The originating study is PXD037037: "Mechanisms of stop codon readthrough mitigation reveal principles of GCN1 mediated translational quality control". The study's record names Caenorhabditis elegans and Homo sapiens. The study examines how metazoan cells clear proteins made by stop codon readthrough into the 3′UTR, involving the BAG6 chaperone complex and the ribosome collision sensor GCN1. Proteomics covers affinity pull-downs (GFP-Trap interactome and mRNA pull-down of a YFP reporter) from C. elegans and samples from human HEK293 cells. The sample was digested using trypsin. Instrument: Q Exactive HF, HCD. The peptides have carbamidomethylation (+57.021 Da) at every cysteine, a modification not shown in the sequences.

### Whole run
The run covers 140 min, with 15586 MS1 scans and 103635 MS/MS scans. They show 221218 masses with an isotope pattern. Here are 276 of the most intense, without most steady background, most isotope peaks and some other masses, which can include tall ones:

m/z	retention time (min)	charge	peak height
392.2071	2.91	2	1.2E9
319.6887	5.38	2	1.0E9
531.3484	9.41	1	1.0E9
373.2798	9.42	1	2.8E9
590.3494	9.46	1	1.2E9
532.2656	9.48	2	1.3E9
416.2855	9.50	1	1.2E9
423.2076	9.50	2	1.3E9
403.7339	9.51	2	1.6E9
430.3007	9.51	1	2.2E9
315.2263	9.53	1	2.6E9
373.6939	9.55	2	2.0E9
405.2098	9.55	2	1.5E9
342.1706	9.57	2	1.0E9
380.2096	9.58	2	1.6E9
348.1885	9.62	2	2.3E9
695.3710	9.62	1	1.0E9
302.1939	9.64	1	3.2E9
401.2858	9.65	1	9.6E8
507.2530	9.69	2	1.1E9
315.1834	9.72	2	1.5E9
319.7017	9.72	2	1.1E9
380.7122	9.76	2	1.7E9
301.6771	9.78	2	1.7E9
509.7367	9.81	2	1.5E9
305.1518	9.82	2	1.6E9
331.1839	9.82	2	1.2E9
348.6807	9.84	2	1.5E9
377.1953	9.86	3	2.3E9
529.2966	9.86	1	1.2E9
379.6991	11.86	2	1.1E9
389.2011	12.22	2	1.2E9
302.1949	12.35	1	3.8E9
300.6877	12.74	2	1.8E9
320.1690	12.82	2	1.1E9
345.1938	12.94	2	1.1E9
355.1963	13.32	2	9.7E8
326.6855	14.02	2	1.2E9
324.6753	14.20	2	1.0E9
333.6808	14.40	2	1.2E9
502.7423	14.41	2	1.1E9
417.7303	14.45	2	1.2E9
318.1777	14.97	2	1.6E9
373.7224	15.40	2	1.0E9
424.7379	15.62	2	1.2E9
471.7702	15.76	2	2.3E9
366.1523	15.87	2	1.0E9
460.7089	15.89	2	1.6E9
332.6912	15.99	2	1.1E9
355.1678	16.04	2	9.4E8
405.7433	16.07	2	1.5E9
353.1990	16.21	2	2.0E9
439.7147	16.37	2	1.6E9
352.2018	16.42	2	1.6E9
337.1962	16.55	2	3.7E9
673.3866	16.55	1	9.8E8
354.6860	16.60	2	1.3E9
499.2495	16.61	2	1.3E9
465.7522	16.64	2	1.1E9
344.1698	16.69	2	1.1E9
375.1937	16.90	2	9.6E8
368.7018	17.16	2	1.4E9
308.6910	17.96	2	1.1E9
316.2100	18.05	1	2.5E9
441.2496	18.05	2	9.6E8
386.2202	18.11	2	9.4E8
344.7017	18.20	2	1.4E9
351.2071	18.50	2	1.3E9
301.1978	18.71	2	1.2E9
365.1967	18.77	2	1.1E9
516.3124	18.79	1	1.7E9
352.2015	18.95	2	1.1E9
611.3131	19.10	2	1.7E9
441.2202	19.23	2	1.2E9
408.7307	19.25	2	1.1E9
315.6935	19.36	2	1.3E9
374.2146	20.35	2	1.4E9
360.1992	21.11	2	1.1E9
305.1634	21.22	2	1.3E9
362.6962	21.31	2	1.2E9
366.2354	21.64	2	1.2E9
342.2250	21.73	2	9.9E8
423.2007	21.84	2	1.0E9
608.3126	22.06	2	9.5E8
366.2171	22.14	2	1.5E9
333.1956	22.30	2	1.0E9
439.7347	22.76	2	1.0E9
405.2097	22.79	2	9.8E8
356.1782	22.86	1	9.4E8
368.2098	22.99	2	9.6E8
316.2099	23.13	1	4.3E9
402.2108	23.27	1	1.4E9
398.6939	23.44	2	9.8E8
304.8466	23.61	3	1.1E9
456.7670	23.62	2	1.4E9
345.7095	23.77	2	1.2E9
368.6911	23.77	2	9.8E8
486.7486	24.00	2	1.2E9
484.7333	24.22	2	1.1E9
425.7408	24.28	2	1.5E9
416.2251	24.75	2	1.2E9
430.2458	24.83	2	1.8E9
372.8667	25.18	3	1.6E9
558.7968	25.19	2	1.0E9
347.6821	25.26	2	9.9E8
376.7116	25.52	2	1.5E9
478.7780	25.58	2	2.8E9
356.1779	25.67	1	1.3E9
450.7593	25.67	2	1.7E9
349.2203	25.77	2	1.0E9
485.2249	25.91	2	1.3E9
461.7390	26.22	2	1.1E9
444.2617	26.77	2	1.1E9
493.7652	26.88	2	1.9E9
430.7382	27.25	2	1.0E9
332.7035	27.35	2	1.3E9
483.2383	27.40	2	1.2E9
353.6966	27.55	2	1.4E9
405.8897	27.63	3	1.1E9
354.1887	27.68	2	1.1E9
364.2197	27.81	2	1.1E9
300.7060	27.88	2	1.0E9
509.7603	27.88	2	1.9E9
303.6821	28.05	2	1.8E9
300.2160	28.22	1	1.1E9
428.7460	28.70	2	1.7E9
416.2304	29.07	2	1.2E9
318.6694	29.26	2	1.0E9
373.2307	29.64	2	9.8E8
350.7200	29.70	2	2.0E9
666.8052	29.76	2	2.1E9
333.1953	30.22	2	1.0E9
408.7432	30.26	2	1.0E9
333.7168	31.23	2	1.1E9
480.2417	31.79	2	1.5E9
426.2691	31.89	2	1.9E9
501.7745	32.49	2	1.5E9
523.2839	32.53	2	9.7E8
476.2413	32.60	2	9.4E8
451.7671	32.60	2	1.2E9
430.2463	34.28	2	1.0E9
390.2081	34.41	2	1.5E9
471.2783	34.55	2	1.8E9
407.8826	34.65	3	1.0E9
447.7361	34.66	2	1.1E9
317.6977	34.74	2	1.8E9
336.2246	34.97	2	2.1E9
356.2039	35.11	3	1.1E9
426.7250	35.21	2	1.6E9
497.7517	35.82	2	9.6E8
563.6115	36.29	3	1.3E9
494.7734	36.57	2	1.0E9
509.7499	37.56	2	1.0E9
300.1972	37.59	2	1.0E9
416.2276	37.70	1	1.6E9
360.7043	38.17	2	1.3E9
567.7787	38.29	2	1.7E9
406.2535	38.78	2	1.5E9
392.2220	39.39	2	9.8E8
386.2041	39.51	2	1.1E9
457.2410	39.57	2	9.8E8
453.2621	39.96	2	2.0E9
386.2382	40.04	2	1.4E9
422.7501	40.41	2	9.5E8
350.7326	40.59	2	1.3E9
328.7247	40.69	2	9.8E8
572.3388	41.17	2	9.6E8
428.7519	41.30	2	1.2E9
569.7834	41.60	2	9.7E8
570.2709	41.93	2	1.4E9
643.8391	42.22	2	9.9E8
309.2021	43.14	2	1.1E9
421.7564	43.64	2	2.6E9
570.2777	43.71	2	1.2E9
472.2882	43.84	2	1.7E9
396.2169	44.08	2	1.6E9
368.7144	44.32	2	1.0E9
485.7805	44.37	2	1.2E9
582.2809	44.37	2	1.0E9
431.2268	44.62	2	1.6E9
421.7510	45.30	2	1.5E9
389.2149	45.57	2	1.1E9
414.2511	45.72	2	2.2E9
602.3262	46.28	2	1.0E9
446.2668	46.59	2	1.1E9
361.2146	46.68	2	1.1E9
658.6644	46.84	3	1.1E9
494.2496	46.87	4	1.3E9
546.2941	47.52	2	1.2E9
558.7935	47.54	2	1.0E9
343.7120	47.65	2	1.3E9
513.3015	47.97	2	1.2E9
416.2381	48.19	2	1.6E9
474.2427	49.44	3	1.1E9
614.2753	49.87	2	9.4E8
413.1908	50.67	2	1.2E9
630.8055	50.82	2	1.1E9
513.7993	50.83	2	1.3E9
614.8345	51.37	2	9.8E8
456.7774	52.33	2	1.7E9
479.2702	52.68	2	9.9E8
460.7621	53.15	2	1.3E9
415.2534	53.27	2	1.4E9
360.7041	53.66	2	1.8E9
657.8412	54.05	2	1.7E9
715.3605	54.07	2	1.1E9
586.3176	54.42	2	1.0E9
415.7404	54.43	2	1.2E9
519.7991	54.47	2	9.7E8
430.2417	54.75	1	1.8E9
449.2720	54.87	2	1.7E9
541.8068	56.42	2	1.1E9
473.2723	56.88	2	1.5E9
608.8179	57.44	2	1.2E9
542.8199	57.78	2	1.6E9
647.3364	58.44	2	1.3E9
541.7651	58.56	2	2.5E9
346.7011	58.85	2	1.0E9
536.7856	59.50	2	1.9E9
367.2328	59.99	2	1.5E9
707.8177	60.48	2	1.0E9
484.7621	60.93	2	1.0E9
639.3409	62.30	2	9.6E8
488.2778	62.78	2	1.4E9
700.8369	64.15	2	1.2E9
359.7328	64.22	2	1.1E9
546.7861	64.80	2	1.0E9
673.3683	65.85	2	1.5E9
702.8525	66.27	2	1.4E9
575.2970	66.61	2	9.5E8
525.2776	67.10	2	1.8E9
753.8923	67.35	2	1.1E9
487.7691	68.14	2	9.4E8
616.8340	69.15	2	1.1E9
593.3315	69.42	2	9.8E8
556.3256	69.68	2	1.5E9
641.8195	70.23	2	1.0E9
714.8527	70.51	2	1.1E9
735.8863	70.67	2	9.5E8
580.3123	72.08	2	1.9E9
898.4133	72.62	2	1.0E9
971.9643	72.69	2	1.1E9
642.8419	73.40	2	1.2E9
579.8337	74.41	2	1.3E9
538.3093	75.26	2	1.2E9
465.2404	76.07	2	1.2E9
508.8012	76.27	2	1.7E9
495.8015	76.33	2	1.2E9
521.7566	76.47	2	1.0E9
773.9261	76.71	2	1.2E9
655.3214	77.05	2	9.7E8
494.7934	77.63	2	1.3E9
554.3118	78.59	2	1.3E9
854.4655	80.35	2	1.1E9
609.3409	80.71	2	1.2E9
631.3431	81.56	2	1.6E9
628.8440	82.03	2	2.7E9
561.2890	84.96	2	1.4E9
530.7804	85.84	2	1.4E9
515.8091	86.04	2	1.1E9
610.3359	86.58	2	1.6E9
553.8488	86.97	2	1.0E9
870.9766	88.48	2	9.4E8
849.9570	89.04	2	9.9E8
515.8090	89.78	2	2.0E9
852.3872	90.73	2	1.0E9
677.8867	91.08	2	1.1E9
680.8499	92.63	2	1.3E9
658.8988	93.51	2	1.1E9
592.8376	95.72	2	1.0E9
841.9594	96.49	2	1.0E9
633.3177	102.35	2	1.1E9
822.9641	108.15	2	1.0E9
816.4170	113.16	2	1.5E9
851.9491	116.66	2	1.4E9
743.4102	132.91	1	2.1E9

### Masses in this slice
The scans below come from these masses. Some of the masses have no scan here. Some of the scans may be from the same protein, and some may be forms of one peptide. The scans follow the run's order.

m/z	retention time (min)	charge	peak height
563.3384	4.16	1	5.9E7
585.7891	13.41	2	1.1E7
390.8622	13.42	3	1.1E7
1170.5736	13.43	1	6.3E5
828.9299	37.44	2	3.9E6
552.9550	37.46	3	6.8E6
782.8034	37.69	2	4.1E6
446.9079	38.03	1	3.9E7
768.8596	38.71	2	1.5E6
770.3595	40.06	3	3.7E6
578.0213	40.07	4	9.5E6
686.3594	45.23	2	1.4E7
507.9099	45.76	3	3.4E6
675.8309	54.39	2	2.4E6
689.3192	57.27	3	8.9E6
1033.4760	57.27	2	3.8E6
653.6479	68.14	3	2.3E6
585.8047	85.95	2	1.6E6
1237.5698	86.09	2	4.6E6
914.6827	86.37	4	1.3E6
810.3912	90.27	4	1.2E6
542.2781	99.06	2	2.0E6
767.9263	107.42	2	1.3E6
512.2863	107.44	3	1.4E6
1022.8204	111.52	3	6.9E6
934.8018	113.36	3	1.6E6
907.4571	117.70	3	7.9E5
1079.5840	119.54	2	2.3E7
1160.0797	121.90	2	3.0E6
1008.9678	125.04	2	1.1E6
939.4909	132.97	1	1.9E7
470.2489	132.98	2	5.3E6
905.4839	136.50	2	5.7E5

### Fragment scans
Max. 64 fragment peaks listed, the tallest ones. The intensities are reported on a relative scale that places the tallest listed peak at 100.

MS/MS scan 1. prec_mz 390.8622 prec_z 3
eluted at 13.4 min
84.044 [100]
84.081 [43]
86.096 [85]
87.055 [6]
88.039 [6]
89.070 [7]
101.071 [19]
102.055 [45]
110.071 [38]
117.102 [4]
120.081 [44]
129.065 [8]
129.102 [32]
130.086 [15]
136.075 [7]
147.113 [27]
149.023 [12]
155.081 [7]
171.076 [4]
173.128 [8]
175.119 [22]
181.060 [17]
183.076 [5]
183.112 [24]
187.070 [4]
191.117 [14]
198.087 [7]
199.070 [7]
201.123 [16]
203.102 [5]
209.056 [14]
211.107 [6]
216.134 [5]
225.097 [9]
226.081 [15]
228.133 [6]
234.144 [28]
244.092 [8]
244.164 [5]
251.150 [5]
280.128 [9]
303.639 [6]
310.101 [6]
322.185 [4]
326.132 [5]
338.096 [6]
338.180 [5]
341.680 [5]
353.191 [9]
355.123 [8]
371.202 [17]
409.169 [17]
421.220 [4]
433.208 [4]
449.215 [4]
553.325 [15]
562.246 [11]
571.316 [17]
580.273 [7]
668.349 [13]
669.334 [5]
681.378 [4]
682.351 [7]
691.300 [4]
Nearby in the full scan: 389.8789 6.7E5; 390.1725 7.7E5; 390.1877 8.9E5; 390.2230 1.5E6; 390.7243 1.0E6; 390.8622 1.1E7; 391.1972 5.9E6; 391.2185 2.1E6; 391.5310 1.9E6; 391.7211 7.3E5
Identified fragments: 147.11 = y1, 234.14 = y2, 371.20 = y3, 571.32 = y5, 244.09 = b2, 129.10 = y1-H2O, 130.09 = y1-NH3, 216.13 = y2-H2O, 353.19 = y3-H2O, 682.35 = y6-NH3, 341.68 = y6-NH3^2+, 226.08 = b2-H2O, 355.12 = b3-H2O, 102.06 = a1, 338.18 = internal-SLH, 84.04 = Imm-E-H2O, 84.08 = Imm-K-NH3, 86.10 = Imm-L/I, 87.06 = Imm-N, 101.07 = Imm-Q, 110.07 = Imm-H
Putative peptide: ENEVQSLHSK
Confidence: 0.99
Source protein: Kinectin (KTN1, Q86UP2, Homo sapiens)

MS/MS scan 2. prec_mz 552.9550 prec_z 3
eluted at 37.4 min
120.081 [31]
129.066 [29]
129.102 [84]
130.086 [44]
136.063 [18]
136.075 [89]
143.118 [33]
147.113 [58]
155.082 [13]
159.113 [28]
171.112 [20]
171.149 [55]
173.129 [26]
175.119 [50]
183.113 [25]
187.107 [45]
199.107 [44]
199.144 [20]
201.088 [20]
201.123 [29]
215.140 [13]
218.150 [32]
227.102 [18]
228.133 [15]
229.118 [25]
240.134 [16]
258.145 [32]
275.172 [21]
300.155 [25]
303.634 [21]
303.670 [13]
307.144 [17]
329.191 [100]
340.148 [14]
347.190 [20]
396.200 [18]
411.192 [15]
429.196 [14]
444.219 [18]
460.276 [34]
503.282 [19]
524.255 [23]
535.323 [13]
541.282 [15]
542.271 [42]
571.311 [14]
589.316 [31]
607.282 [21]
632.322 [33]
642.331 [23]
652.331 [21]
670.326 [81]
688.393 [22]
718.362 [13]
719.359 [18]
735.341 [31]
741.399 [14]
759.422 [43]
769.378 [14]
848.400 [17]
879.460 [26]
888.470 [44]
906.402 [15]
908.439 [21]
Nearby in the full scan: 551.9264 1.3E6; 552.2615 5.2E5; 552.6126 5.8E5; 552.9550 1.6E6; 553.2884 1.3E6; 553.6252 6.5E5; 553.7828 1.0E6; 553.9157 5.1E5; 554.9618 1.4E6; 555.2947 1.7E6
Identified fragments: 147.11 = y1, 218.15 = y2, 347.19 = y3, 460.28 = y4, 589.32 = y5, 688.39 = y6, 759.42 = y7, 888.47 = y8, 542.27 = b4, 670.33 = b5, 129.10 = y1-H2O, 130.09 = y1-NH3, 201.12 = y2-NH3, 571.31 = y5-H2O, 396.20 = b3-H2O, 524.26 = b4-H2O, 642.33 = a5, 300.16 = internal-VEA, 429.20 = internal-EAVE, 541.28 = internal-RQQQ
Putative peptide: ERQQQVEAVELEAK
Confidence: 0.99
Source protein: Kinectin (KTN1, Q86UP2, Homo sapiens)

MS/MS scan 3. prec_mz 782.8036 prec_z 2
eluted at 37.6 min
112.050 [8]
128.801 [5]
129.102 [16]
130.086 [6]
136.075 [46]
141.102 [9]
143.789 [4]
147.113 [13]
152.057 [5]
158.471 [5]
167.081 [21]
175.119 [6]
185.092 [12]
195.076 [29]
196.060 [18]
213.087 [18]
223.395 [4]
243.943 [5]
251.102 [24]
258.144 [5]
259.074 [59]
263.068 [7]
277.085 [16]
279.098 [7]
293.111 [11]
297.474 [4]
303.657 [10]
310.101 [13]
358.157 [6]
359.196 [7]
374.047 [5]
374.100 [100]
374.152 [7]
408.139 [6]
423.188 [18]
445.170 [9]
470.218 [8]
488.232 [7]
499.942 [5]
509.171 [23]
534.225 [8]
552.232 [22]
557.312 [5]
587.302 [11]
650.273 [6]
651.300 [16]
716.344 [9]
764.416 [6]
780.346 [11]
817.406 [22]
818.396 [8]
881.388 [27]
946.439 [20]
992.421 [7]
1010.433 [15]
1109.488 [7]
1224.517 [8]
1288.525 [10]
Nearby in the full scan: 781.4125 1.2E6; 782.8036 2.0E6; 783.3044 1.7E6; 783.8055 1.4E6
Identified fragments: 147.11 = y1, 423.19 = y3, 552.23 = y4, 651.30 = y5, 780.35 = y6, 881.39 = y7, 1010.43 = y8, 1288.53 = y10, 277.09 = b2, 129.10 = y1-H2O, 130.09 = y1-NH3, 258.14 = y2-H2O, 488.23 = y4-CH4SO, 534.23 = y4-H2O, 587.30 = y5-CH4SO, 716.34 = y6-CH4SO, 946.44 = y8-CH4SO, 992.42 = y8-H2O, 1224.52 = y10-CH4SO, 213.09 = b2-CH4SO, 259.07 = b2-H2O, 374.10 = b3-H2O, 251.10 = internal-DY-CO, 263.07 = internal-M[Oxidation]D, 279.10 = internal-DY, 293.11 = internal-YE, 358.16 = internal-EVE, 408.14 = internal-DYE, 136.08 = Imm-Y
Putative peptide: EM[Oxidation]DYETEVEM[Oxidation]EK
Confidence: 0.99
Source protein: Nuclear pore complex protein Nup160 (NUP160, Q12769, Homo sapiens)

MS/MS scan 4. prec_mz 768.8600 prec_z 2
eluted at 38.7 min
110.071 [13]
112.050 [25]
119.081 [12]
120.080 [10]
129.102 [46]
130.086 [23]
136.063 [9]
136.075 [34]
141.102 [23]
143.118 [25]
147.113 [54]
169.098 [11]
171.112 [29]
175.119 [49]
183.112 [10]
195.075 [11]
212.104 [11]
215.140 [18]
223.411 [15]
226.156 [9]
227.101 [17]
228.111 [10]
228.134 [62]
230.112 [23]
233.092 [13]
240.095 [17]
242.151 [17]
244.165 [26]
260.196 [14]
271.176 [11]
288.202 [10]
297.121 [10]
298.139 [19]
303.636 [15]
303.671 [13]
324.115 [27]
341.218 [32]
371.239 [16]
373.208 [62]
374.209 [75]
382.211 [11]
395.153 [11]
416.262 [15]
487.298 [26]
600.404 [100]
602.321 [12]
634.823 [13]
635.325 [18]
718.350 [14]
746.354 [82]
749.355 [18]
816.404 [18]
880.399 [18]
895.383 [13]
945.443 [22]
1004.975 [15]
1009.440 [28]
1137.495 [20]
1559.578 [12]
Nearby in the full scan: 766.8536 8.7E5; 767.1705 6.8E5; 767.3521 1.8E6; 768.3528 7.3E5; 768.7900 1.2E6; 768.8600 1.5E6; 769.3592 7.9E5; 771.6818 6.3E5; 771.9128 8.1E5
Identified fragments: 175.12 = y1, 288.20 = y2, 416.26 = y3, 487.30 = y4, 602.32 = y5, 749.36 = y6, 880.40 = y7, 1009.44 = y8, 1137.50 = y9, 171.11 = b2, 271.18 = y2-NH3, 816.40 = y7-CH4SO, 945.44 = y8-CH4SO, 382.21 = b4-H2O, 143.12 = a2, 244.17 = a3
Putative peptide: VATQQEMM[Oxidation]DAQLR
Confidence: 0.90
Alternatives: VATQQEM[Oxidation]MDAQLR (prob. 0.05)
Source protein: NADH dehydrogenase [ubiquinone] 1 beta subcomplex subunit 7 (NDUFB7, P17568, Homo sapiens)

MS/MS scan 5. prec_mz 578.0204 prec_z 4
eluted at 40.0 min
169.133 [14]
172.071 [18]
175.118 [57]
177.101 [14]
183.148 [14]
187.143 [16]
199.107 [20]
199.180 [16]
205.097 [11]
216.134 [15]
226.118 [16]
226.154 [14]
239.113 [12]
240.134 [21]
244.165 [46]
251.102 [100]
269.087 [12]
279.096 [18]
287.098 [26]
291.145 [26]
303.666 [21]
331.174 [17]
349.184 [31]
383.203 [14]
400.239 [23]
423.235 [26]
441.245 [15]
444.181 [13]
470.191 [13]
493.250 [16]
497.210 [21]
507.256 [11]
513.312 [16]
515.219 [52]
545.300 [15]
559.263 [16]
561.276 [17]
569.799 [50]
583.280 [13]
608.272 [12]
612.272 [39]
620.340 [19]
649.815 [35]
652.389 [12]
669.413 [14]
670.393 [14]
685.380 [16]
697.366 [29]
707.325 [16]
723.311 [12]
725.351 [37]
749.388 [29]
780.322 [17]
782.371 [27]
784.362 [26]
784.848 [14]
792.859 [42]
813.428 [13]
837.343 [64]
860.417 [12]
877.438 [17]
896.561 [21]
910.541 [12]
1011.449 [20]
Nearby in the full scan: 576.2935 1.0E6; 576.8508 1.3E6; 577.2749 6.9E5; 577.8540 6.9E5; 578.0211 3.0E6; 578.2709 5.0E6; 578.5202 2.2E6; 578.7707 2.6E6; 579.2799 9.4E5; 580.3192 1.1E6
Identified fragments: 175.12 = y1, 513.31 = y4, 669.41 = y5, 569.80 = y9^2+, 649.82 = y10^2+, 707.33 = y11^2+, 792.86 = y13^2+, 515.22 = b5, 612.27 = b6, 725.35 = b7, 782.37 = b8, 1011.45 = b10, 383.20 = y3-NH3, 652.39 = y5-NH3, 497.21 = b5-H2O, 287.10 = internal-GND, 444.18 = internal-GDRD
Putative peptide: AGDRDPLGNDCPEQDRLPQR
Confidence: 0.99
Source protein: UbiA prenyltransferase domain-containing protein 1 (UBIAD1, Q9Y5Z9, Homo sapiens)

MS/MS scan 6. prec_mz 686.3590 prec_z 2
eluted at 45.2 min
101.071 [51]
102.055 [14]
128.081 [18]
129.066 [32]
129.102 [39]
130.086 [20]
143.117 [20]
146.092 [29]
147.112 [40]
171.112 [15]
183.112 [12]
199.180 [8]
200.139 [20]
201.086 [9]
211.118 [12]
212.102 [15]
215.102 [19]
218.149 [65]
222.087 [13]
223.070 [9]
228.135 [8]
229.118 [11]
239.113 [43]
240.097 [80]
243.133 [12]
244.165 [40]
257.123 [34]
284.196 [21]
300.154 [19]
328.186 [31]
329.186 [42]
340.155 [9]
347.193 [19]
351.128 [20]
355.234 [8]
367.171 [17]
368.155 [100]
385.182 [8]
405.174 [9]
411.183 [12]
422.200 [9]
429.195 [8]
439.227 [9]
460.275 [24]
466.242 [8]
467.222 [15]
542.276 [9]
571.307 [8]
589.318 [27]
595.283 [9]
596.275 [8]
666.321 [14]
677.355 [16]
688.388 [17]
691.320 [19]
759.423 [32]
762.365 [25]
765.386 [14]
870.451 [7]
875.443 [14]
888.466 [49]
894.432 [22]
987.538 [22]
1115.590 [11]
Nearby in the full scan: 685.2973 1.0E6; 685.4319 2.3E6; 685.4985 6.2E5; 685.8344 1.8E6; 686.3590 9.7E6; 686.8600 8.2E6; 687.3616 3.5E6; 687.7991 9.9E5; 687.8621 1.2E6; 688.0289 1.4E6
Compared with scan 2, the neutral mass is about 285.14 Da lighter. The peaks in common include that scan's y1, y2, y3, y4, y5, y6, y7 and y8. Shifted by that mass: scan 2's b4 to 257.12 (b2 here), b5 to 385.18 (b3 here).
Identified fragments: 147.11 = y1, 218.15 = y2, 347.19 = y3, 460.28 = y4, 589.32 = y5, 688.39 = y6, 759.42 = y7, 888.47 = y8, 987.54 = y9, 1115.59 = y10, 257.12 = b2, 385.18 = b3, 129.10 = y1-H2O, 130.09 = y1-NH3, 200.14 = y2-H2O, 571.31 = y5-H2O, 870.45 = y8-H2O, 239.11 = b2-H2O, 240.10 = b2-NH3, 367.17 = b3-H2O, 368.16 = b3-NH3, 466.24 = b4-H2O, 467.22 = b4-NH3, 595.28 = b5-H2O, 666.32 = b6-H2O, 765.39 = b7-H2O, 894.43 = b8-H2O, 101.07 = a1, 677.36 = parent-H2O^2+, 143.12 = internal-AV-CO, 171.11 = internal-AV, 201.09 = internal-EA, 228.14 = internal-QV, 229.12 = internal-VE, 243.13 = internal-EL, 300.15 = internal-VEA, 429.20 = internal-EAVE, 102.06 = Imm-E
Putative peptide: QQQVEAVELEAK
Confidence: 0.99
Source protein: Kinectin (KTN1, Q86UP2, Homo sapiens)

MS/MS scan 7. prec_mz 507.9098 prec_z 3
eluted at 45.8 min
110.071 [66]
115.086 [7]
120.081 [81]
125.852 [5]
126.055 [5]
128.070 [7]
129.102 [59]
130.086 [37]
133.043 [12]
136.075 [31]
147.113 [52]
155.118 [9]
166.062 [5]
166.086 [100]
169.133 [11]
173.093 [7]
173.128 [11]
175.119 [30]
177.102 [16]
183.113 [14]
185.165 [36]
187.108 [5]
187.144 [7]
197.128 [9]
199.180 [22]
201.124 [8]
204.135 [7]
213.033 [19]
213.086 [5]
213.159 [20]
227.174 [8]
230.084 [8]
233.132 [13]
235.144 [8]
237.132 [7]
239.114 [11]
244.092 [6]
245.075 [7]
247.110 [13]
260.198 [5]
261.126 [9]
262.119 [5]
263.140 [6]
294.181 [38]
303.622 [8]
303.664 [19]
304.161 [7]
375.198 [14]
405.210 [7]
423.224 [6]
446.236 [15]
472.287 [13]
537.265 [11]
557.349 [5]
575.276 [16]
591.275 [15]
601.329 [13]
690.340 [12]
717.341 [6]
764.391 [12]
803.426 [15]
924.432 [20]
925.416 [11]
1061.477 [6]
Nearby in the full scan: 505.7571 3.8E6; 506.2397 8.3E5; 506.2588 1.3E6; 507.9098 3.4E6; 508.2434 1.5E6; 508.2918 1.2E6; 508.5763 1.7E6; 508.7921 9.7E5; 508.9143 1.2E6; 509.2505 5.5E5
Identified fragments: 147.11 = y1, 294.18 = y2, 423.22 = y3, 537.27 = y4, 764.39 = y6, 1061.48 = y8, 247.11 = b2, 129.10 = y1-H2O, 130.09 = y1-NH3, 405.21 = y3-H2O, 183.11 = b2-CH4SO, 110.07 = Imm-H, 120.08 = Imm-F, 133.04 = Imm-C(cam)
Putative peptide: VM[Oxidation]ITHCNLNEFK
Confidence: 0.99
Source protein: N-acetylgalactosaminyltransferase 7 (GALNT7, Q86SF2, Homo sapiens)

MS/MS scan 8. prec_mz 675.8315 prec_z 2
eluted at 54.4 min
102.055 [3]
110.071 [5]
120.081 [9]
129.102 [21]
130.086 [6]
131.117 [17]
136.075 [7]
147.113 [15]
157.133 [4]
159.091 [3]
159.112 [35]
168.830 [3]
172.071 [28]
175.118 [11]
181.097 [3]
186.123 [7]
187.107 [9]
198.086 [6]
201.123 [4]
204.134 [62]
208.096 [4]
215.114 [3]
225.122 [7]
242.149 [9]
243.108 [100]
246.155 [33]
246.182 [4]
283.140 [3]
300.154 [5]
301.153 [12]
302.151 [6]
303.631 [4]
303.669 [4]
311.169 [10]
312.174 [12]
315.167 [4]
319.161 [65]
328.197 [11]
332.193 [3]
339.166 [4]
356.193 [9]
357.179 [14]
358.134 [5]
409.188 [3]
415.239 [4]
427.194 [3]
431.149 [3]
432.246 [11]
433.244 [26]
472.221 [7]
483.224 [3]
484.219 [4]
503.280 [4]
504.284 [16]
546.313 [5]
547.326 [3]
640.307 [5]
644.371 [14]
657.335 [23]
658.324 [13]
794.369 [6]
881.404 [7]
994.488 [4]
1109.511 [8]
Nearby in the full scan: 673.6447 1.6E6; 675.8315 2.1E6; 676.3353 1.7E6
Identified fragments: no assignments
Putative peptide: no peptide assigned

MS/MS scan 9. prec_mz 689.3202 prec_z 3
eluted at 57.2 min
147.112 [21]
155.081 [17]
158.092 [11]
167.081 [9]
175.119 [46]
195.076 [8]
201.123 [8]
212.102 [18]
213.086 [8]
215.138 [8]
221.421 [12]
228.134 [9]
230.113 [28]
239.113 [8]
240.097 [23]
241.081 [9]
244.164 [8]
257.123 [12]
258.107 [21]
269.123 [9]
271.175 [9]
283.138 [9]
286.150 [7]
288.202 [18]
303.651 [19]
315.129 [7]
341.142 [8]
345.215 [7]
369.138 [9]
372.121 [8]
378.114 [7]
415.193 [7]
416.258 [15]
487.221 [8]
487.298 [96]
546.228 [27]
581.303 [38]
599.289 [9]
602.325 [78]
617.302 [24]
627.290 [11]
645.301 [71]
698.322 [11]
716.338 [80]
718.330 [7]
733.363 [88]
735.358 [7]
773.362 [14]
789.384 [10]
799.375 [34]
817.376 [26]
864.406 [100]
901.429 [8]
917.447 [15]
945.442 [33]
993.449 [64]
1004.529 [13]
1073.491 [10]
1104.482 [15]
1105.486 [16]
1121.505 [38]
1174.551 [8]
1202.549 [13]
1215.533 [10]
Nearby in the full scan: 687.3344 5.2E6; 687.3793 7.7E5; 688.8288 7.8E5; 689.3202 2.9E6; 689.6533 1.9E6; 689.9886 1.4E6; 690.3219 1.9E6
Relative to scan 4, the neutral mass is about 529.23 Da heavier. The peaks in common include that scan's y1, y2, y3, y4 and y5.
Identified fragments: 175.12 = y1, 288.20 = y2, 416.26 = y3, 487.30 = y4, 602.33 = y5, 733.36 = y6, 864.41 = y7, 993.45 = y8, 1121.51 = y9, 286.15 = b2, 415.19 = b3, 546.23 = b4, 645.30 = b5, 716.34 = b6, 817.38 = b7, 945.44 = b8, 1073.49 = b9, 1202.55 = b10, 158.09 = y1-NH3, 271.18 = y2-NH3, 1104.48 = y9-NH3, 269.12 = b2-NH3, 627.29 = b5-H2O, 698.32 = b6-H2O, 799.38 = b7-H2O, 617.30 = a5, 917.45 = a8, 1174.55 = a10, 212.10 = internal-TQ-H2O, 230.11 = internal-TQ, 240.10 = internal-QE-H2O, 257.12 = internal-QQ, 258.11 = internal-QE, 315.13 = internal-DAQ, 378.11 = internal-MMD, 1105.49 = y9-NH3 13C
Putative peptide: EREMVATQQEMMDAQLR
Confidence: 0.99
Source protein: NADH dehydrogenase [ubiquinone] 1 beta subcomplex subunit 7 (NDUFB7, P17568, Homo sapiens)

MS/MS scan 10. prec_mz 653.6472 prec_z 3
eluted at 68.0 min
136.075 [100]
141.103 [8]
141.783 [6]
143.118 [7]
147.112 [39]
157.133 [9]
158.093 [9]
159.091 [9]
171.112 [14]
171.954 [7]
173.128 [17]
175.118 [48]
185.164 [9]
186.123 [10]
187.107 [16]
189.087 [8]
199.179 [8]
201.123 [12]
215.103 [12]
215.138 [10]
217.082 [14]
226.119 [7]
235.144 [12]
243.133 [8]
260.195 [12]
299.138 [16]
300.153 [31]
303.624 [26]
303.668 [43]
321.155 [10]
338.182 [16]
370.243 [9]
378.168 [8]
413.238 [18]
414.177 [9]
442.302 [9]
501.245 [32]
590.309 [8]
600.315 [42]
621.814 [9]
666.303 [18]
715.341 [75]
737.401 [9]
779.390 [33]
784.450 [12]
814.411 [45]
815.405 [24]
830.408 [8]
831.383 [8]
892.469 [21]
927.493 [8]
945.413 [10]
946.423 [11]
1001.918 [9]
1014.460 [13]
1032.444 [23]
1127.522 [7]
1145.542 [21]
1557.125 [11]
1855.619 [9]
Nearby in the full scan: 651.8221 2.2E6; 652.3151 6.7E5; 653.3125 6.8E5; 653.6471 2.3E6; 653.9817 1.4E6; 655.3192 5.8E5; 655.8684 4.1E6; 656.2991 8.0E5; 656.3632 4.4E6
Identified fragments: 175.12 = y1, 338.18 = y2, 501.25 = y3, 600.32 = y4, 715.34 = y5, 814.41 = y6, 927.49 = y7, 370.24 = b4, 945.41 = b9, 1032.44 = b10, 1145.54 = b11, 158.09 = y1-NH3, 321.16 = y2-NH3, 1127.52 = b11-H2O, 143.12 = internal-GL-CO, 171.11 = internal-GL, 173.13 = internal-LS-CO, 187.11 = internal-VD-CO, 189.09 = internal-SE-CO, 201.12 = internal-LS, 215.10 = internal-VD, 217.08 = internal-SE, 378.17 = internal-DVY, 136.08 = Imm-Y, 946.42 = b9 13C
Putative peptide: KAGLSEEDDSLVDVYYR
Confidence: 0.99
Source protein: Protein RRP5 homolog (PDCD11, Q14690, Homo sapiens)

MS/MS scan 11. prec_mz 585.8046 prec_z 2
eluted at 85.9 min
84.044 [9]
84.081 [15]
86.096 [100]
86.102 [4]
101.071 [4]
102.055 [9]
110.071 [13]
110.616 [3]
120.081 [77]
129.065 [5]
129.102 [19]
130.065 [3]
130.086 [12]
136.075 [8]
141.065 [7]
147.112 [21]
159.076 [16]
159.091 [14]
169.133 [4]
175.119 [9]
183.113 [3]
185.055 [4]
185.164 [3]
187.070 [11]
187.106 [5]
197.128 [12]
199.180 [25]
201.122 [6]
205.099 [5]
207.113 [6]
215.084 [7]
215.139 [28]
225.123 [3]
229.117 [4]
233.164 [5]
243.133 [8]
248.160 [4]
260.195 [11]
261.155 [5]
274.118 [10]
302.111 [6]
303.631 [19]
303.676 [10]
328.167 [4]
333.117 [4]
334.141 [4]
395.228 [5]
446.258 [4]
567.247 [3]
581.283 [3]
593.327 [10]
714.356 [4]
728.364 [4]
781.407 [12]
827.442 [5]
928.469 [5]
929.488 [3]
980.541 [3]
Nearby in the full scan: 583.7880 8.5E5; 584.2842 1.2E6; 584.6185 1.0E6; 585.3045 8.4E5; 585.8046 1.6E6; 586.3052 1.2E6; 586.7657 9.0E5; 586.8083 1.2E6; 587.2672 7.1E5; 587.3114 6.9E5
Identified fragments: 147.11 = y1, 260.20 = y2, 446.26 = y4, 593.33 = y5, 781.41 = y7, 928.47 = y8, 243.13 = b2, 129.10 = y1-H2O, 130.09 = y1-NH3, 225.12 = b2-H2O, 102.06 = a1, 215.14 = a2, 159.08 = internal-GE-CO, 187.07 = internal-GE, 84.04 = Imm-E-H2O, 84.08 = Imm-K-NH3, 86.10 = Imm-L/I, 120.08 = Imm-F
Putative peptide: ELFSTFGELK
Confidence: 0.99
Source protein: Probable RNA-binding protein 19 (RBM19, Q9Y4C8, Homo sapiens)

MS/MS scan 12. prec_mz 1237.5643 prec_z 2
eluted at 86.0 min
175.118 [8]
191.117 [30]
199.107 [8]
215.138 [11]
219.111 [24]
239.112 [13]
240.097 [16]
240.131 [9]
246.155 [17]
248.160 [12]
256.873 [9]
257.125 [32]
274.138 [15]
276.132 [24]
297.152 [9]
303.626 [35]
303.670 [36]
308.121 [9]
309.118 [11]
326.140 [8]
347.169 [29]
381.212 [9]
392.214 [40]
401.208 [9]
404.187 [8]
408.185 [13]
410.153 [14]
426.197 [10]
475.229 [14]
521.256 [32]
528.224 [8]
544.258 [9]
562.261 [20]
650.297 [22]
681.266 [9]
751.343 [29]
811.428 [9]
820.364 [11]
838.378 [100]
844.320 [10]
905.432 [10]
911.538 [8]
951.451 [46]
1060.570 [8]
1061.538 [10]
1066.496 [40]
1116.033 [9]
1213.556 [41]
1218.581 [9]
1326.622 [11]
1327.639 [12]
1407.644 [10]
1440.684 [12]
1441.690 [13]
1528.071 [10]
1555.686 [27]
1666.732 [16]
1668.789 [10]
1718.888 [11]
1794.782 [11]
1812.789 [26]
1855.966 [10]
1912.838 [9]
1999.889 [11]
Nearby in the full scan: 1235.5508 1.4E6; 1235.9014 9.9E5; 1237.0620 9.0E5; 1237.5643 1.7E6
Identified fragments: 248.16 = y2, 392.21 = y4, 521.26 = y5, 650.30 = y6, 751.34 = y7, 838.38 = y8, 951.45 = y9, 1066.50 = y10, 1213.56 = y11, 1326.62 = y12, 1440.68 = y13, 1555.69 = y14, 1812.79 = y16, 219.11 = b2, 347.17 = b3, 475.23 = b4, 562.26 = b5, 1407.64 = b12, 820.36 = y8-H2O, 1666.73 = y15-NH3, 1794.78 = y16-H2O, 544.26 = b5-H2O, 191.12 = a2, 257.13 = internal-QQ, 276.13 = internal-FQ, 1441.69 = y13 13C
Putative peptide: AFQQSVEQDNLFDISTEEGSTK picked at isotope +1
Confidence: 0.85
Source protein: Protein RRP5 homolog (PDCD11, Q14690, Homo sapiens)

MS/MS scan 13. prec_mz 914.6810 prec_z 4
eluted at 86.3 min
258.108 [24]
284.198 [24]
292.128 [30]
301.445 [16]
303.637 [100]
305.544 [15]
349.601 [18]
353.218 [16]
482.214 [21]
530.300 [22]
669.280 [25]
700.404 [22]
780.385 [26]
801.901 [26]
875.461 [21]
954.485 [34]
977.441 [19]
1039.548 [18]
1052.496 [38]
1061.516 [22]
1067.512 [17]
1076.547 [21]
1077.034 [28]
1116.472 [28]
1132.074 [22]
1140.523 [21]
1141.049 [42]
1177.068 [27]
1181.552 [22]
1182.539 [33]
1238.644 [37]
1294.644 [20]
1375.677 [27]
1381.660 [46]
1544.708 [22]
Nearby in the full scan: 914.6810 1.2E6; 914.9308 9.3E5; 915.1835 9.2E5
Identified fragments: 530.30 = y5, 700.40 = y7, 1039.55 = y10, 1238.64 = y12, 1375.68 = y13, 875.46 = y17^2+, 954.49 = y19^2+, 258.11 = b2, 1067.51 = y21-NH3^2+, 669.28 = b6-NH3, 1116.47 = b10-NH3
Putative peptide: QEELDAM[Oxidation]TQALQEQDSAFGAVHAQMHAAVGQLGR picked at isotope +2
Confidence: 0.55
Source protein: Protein PML (PML, P29590, Homo sapiens), if the peptide is right

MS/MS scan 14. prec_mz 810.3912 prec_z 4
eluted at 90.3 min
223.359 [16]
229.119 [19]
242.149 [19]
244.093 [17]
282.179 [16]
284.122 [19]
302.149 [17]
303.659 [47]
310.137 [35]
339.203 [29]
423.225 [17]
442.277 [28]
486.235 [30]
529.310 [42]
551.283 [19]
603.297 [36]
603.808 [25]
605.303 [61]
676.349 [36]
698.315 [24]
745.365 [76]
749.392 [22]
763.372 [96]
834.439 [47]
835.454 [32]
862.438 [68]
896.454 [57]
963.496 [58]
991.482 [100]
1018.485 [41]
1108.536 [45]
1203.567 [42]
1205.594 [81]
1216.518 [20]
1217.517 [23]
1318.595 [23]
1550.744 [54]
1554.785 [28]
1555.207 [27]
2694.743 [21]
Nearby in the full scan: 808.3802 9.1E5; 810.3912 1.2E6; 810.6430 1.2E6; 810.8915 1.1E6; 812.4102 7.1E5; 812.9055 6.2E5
Identified fragments: 529.31 = y4, 896.45 = y7, 1108.54 = y9, 1205.59 = y10, 603.30 = y10^2+, 1550.74 = y13, 1018.49 = y17^2+, 605.30 = b5, 676.35 = b6, 763.37 = b7, 862.44 = b8, 991.48 = b9, 1203.57 = b11, 745.37 = b7-H2O, 834.44 = a8, 229.12 = internal-VE, 242.15 = internal-LQ, 244.09 = internal-GDA, 302.15 = internal-GFP, 310.14 = internal-PDP, 339.20 = internal-PLQ, 423.23 = internal-PDPL, 486.24 = internal-PLQM[Oxidation], 551.28 = internal-PDPLQ, 698.32 = internal-PDPLQM[Oxidation]
Putative peptide: RYLGDASVEPDPLQM[Oxidation]PTFPPDYGFPERK
Confidence: 0.90
Source protein: NADH dehydrogenase [ubiquinone] 1 beta subcomplex subunit 7 (NDUFB7, P17568, Homo sapiens)

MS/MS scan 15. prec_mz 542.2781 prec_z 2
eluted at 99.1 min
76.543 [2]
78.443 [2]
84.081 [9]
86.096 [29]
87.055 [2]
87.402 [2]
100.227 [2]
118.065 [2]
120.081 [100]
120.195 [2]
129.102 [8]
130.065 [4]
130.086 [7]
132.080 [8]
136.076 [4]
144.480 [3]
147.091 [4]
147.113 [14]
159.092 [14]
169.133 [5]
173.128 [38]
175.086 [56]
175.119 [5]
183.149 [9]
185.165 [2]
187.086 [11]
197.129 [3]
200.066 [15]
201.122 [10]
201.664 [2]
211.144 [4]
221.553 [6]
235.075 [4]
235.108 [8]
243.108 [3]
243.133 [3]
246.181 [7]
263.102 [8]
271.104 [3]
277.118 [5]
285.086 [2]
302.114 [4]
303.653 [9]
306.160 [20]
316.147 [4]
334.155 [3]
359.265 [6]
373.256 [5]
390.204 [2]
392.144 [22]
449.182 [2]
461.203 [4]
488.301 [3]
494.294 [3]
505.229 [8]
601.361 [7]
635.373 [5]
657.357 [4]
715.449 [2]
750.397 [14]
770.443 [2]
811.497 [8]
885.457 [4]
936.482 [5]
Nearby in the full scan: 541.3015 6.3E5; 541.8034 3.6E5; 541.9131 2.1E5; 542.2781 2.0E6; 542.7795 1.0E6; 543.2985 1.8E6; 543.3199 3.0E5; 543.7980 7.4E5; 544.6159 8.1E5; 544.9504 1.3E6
Identified fragments: 147.11 = y1, 246.18 = y2, 359.27 = y3, 635.37 = y5, 750.40 = y6, 936.48 = y7, 334.16 = b2, 449.18 = b3, 129.10 = y1-H2O, 130.09 = y1-NH3, 316.15 = b2-H2O, 306.16 = a2, 235.11 = internal-DF-CO, 243.13 = internal-EL, 263.10 = internal-DF, 277.12 = internal-FE, 302.11 = internal-WD, 390.20 = internal-FEL, 392.14 = internal-DFE, 505.23 = internal-DFEL, 84.08 = Imm-K-NH3, 86.10 = Imm-L/I, 120.08 = Imm-F, 159.09 = Imm-W
Putative peptide: FWDFELVK
Confidence: 0.99
Source protein: WD repeat-containing protein 3 (WDR3, Q9UNX4, Homo sapiens)

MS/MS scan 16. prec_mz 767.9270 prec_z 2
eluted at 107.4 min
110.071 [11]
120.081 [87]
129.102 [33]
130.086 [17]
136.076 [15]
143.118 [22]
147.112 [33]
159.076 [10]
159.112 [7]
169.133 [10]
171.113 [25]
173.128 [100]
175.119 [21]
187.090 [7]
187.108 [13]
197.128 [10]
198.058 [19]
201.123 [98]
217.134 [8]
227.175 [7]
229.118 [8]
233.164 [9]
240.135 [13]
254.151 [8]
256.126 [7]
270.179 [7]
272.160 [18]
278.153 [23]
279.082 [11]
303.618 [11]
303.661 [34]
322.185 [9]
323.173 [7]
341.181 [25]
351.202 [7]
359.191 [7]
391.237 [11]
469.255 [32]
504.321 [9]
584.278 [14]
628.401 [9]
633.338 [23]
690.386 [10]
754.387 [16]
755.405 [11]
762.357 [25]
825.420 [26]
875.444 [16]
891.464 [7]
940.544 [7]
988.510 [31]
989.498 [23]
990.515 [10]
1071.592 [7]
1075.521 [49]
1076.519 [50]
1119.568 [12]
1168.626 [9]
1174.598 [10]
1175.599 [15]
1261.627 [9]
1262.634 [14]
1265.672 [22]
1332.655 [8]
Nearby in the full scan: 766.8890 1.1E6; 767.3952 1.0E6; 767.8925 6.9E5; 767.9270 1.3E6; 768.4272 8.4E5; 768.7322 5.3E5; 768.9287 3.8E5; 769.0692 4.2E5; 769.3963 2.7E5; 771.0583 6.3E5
Identified fragments: 147.11 = y1, 278.15 = y2, 391.24 = y3, 504.32 = y4, 690.39 = y6, 1168.63 = y10, 1265.67 = y11, 633.34 = y11^2+, 171.11 = b2, 270.18 = b3, 129.10 = y1-H2O, 130.09 = y1-NH3, 143.12 = a2, 110.07 = Imm-H
Putative peptide: GLVPPMHLADILMK
Confidence: 0.99
Source protein: Protein RRP5 homolog (PDCD11, Q14690, Homo sapiens)

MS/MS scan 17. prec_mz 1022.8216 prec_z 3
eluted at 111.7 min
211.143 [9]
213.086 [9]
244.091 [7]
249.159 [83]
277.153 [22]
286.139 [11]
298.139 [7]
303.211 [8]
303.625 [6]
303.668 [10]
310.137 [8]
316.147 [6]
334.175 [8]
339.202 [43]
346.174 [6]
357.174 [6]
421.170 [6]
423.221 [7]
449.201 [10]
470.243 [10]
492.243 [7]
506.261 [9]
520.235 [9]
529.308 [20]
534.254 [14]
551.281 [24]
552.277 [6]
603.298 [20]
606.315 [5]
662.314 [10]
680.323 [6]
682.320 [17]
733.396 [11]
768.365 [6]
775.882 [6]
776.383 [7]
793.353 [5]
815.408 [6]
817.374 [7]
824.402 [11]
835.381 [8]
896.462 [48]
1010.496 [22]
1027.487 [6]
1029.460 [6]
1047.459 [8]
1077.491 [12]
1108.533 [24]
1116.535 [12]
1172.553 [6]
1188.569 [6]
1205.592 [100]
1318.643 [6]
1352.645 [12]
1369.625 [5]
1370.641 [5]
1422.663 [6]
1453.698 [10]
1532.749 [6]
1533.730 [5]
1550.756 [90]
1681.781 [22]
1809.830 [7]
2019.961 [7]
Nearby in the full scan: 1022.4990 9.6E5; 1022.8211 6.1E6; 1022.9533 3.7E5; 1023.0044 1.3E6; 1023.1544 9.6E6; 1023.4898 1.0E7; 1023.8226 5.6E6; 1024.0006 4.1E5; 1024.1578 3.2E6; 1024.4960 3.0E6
Against scan 14, the neutral mass is about 172.09 Da lighter. Recurring here: scan 14's y4, y7, y9, y10, y10^2+ and y13.
Identified fragments: 303.21 = y2, 529.31 = y4, 733.40 = y6, 896.46 = y7, 1108.53 = y9, 1205.59 = y10, 603.30 = y10^2+, 1352.65 = y11, 1453.70 = y12, 1550.76 = y13, 775.88 = y13^2+, 1681.78 = y14, 1809.83 = y15, 2019.96 = y17, 1010.50 = y17^2+, 1116.54 = y19^2+, 277.15 = b2, 334.18 = b3, 449.20 = b4, 520.24 = b5, 835.38 = b8, 1047.46 = b10, 1188.57 = y10-NH3, 1532.75 = y13-H2O, 1533.73 = y13-NH3, 1172.55 = y20-NH3^2+, 817.37 = b8-H2O, 1029.46 = b10-H2O, 249.16 = a2, 492.24 = a5, 211.14 = internal-PL, 213.09 = internal-PD, 244.09 = internal-GDA, 286.14 = internal-LGD, 298.14 = internal-SVE-H2O, 310.14 = internal-PDP, 316.15 = internal-SVE, 339.20 = internal-PLQ, 346.17 = internal-PTF, 357.17 = internal-LGDA, 423.22 = internal-PDPL, 470.24 = internal-PLQM, 551.28 = internal-PDPLQ, 682.32 = internal-PDPLQM, 776.38 = y13^2+ 13C
Putative peptide: YLGDASVEPDPLQMPTFPPDYGFPERK
Confidence: 0.99
Source protein: NADH dehydrogenase [ubiquinone] 1 beta subcomplex subunit 7 (NDUFB7, P17568, Homo sapiens)

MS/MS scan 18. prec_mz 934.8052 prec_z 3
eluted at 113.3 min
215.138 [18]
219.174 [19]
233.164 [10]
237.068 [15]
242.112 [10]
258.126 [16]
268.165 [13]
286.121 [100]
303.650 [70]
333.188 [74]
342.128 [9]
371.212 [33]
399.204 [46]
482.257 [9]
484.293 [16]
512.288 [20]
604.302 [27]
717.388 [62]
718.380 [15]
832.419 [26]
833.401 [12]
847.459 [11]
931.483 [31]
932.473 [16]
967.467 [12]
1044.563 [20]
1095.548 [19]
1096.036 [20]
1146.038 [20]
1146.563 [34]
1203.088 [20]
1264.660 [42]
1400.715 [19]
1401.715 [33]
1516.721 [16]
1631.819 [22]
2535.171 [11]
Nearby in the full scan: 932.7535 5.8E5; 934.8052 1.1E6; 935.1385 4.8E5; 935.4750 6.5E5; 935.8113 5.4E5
Identified fragments: 333.19 = y3, 604.30 = y6, 717.39 = y7, 832.42 = y8, 931.48 = y9, 1044.56 = y10, 1264.66 = y12, 1516.72 = y14, 286.12 = b3, 399.20 = b4, 512.29 = b5, 258.13 = a3, 371.21 = a4, 484.29 = a5, 215.14 = internal-LT
Putative peptide: PGMLLTGTVSSLEDHGYLVDIGVDGTR
Confidence: 0.99
Source protein: Protein RRP5 homolog (PDCD11, Q14690, Homo sapiens)

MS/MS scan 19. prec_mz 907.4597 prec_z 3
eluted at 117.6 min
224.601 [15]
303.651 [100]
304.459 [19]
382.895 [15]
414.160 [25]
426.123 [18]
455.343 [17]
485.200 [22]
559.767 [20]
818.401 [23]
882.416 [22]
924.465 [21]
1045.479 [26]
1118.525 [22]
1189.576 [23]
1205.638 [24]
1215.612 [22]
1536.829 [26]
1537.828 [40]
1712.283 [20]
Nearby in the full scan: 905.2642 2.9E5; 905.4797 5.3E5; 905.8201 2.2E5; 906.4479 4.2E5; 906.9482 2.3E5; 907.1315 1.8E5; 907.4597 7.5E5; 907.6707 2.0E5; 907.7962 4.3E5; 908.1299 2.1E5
Identified fragments: 303.65 = y5^2+, 882.42 = y7, 1045.48 = y8, 924.47 = b8, 1205.64 = b11, 1536.83 = b14, 818.40 = y7-CH4SO, 1118.53 = y9-CH4SO, 1537.83 = b14 13C
Putative peptide: VLEARPEEPIAFLAHYFENM[Oxidation]GLR picked at isotope +2
Confidence: 0.90
Source protein: Tubulin polyglutamylase complex subunit 1 (TPGS1, Q6ZTW0, Homo sapiens)

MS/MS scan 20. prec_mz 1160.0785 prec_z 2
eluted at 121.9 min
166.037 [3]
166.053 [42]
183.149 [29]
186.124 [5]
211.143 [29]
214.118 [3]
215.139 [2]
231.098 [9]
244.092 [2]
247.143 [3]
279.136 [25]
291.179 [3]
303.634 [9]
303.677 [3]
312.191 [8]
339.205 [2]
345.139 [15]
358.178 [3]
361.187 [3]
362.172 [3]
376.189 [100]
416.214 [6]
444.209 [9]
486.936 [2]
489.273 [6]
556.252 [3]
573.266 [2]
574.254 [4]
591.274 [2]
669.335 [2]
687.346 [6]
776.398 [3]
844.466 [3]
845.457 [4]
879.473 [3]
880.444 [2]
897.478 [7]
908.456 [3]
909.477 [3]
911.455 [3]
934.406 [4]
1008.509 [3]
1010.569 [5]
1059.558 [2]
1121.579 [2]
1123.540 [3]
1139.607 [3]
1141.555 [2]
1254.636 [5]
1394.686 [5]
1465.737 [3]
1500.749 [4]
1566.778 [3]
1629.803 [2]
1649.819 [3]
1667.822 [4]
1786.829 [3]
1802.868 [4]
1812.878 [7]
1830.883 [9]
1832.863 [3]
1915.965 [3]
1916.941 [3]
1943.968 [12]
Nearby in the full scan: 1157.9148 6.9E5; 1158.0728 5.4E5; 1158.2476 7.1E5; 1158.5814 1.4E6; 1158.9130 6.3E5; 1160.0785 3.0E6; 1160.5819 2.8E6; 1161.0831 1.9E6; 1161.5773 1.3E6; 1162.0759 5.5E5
Identified fragments: 166.05 = y1, 279.14 = y2, 376.19 = y3, 489.27 = y4, 1629.80 = y14, 231.10 = b2, 345.14 = b3, 444.21 = b4, 591.27 = b5, 934.41 = b8, 1394.69 = b12, 1465.74 = b13, 1566.78 = b14, 1667.82 = b15, 1830.88 = b16, 1943.97 = b17, 215.14 = y2-CH4SO, 312.19 = y3-CH4SO, 358.18 = y3-H2O, 573.27 = b5-H2O, 574.25 = b5-NH3, 1649.82 = b15-H2O, 1812.88 = b16-H2O, 416.21 = a4, 1915.97 = a17, 183.15 = internal-PL-CO, 186.12 = internal-NV-CO, 211.14 = internal-PL, 214.12 = internal-NV, 244.09 = internal-EN, 247.14 = internal-VF, 361.19 = internal-NVF, 362.17 = internal-FVD
Putative peptide: TENVFVDEPLIHATTYIPLM[Oxidation]
Confidence: 0.99
Source protein: Kinectin (KTN1, Q86UP2, Homo sapiens)

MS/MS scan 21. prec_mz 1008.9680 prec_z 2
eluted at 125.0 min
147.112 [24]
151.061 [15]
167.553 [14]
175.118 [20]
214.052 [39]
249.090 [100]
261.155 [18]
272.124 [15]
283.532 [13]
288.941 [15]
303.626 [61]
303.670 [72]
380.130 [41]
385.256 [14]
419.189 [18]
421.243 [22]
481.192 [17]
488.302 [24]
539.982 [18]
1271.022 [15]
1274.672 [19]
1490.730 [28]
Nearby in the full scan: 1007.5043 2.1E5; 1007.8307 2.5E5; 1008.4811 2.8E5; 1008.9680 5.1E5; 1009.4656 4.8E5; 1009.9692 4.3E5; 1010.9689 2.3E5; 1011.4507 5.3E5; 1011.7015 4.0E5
Identified fragments: 147.11 = y1, 488.30 = y4, 1274.67 = y11, 1490.73 = y13, 249.09 = b2, 380.13 = b3
Putative peptide: TM[Oxidation]MFSEDEALCVVDLLK
Confidence: 0.85
Source protein: Kinectin (KTN1, Q86UP2, Homo sapiens)

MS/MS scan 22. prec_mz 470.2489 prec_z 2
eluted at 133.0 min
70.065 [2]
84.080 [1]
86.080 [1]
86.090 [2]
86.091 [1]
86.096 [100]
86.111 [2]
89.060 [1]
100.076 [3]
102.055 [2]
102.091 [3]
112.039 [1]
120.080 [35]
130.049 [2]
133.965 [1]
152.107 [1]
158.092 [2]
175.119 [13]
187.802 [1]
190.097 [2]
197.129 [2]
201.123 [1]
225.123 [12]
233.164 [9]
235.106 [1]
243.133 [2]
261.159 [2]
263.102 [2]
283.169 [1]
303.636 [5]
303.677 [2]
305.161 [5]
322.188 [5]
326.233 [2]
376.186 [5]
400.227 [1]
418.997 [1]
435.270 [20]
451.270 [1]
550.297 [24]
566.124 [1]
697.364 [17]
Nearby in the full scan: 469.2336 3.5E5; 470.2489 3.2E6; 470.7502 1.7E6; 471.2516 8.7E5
Identified fragments: 175.12 = y1, 322.19 = y2, 435.27 = y3, 550.30 = y4, 697.36 = y5, 130.05 = b1, 243.13 = b2, 158.09 = y1-NH3, 305.16 = y2-NH3, 225.12 = b2-H2O, 102.06 = a1, 233.16 = internal-LF-CO, 235.11 = internal-FD-CO, 261.16 = internal-LF, 263.10 = internal-FD, 376.19 = internal-LFD, 86.10 = Imm-L/I, 120.08 = Imm-F
Putative peptide: [Acetyl]-SLFDLFR
Confidence: 0.98
Source protein: HCLS1-associated protein X-1 (HAX1, O00165, Homo sapiens) (or a close relative)

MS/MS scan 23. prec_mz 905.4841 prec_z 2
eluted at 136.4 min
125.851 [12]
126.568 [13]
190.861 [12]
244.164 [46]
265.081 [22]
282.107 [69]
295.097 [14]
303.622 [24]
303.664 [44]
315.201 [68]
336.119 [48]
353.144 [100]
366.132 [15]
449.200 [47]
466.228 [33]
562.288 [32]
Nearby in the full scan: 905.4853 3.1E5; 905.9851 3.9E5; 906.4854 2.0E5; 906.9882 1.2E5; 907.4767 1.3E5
Identified fragments: 244.16 = y2, 315.20 = y3, 282.11 = b3, 353.14 = b4, 466.23 = b5, 265.08 = b3-NH3, 336.12 = b4-NH3, 449.20 = b5-NH3, 562.29 = b6-NH3
Putative peptide: N[Ammonia-loss]SPAILFIDEIDAIAPK
Confidence: 0.40
Source protein: Transitional endoplasmic reticulum ATPase homolog 2 (cdc-48.2, P54812, Caenorhabditis elegans), if the peptide is right

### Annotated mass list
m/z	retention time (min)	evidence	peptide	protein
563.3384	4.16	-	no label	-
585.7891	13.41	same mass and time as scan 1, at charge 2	ENEVQSLHSK	KTN1
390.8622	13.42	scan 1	ENEVQSLHSK	KTN1
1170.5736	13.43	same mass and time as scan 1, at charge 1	ENEVQSLHSK	KTN1
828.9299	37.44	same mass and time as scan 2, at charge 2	ERQQQVEAVELEAK	KTN1
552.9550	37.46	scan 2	ERQQQVEAVELEAK	KTN1
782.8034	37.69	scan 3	EM[Oxidation]DYETEVEM[Oxidation]EK	NUP160
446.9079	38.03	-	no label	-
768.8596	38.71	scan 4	VATQQEMM[Oxidation]DAQLR (site uncertain)	NDUFB7
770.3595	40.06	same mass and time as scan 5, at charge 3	AGDRDPLGNDCPEQDRLPQR	UBIAD1
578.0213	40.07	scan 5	AGDRDPLGNDCPEQDRLPQR	UBIAD1
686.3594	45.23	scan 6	QQQVEAVELEAK	KTN1
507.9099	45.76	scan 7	VM[Oxidation]ITHCNLNEFK	GALNT7
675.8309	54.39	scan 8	no label	-
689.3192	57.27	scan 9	EREMVATQQEMMDAQLR	NDUFB7
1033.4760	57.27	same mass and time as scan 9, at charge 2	EREMVATQQEMMDAQLR	NDUFB7
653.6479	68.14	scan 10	KAGLSEEDDSLVDVYYR	PDCD11
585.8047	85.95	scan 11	ELFSTFGELK	RBM19
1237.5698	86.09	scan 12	AFQQSVEQDNLFDISTEEGSTK picked at isotope +1	PDCD11
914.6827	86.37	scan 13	QEELDAM[Oxidation]TQALQEQDSAFGAVHAQMHAAVGQLGR picked at isotope +2 (uncertain)	PML, if the peptide is right
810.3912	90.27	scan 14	RYLGDASVEPDPLQM[Oxidation]PTFPPDYGFPERK	NDUFB7
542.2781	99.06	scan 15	FWDFELVK	WDR3
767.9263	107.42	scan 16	GLVPPMHLADILMK	PDCD11
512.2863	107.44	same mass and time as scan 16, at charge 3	GLVPPMHLADILMK	PDCD11
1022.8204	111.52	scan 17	YLGDASVEPDPLQMPTFPPDYGFPERK	NDUFB7
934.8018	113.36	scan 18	PGMLLTGTVSSLEDHGYLVDIGVDGTR	PDCD11
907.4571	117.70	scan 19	VLEARPEEPIAFLAHYFENM[Oxidation]GLR picked at isotope +2	TPGS1
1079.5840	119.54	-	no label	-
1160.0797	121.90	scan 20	TENVFVDEPLIHATTYIPLM[Oxidation]	KTN1
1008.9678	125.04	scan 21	TM[Oxidation]MFSEDEALCVVDLLK	KTN1
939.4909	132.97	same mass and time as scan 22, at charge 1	[Acetyl]-SLFDLFR	HAX1 (or a close relative)
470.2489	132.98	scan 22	[Acetyl]-SLFDLFR	HAX1 (or a close relative)
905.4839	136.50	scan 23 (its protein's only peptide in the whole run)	N[Ammonia-loss]SPAILFIDEIDAIAPK (only a guess)	cdc-48.2, if the peptide is right (rests on one peptide)

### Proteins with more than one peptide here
- Scans 1, 2, 6, 20 and 21: 5 peptides of Kinectin (KTN1, Q86UP2, Homo sapiens). These scans cover residues 218-237, 293-309, 526-535 and 1060-1073 of its 1357 residues.
- Scans 4, 9, 14 and 17: 4 peptides of NADH dehydrogenase [ubiquinone] 1 beta subcomplex subunit 7 (NDUFB7, P17568, Homo sapiens). These scans cover residues 8-52 of its 137 residues.
- Scans 10, 12, 16 and 18: 4 peptides of Protein RRP5 homolog (PDCD11, Q14690, Homo sapiens). These scans cover residues 22-43, 186-212, 478-491 and 1489-1505 of its 1871 residues.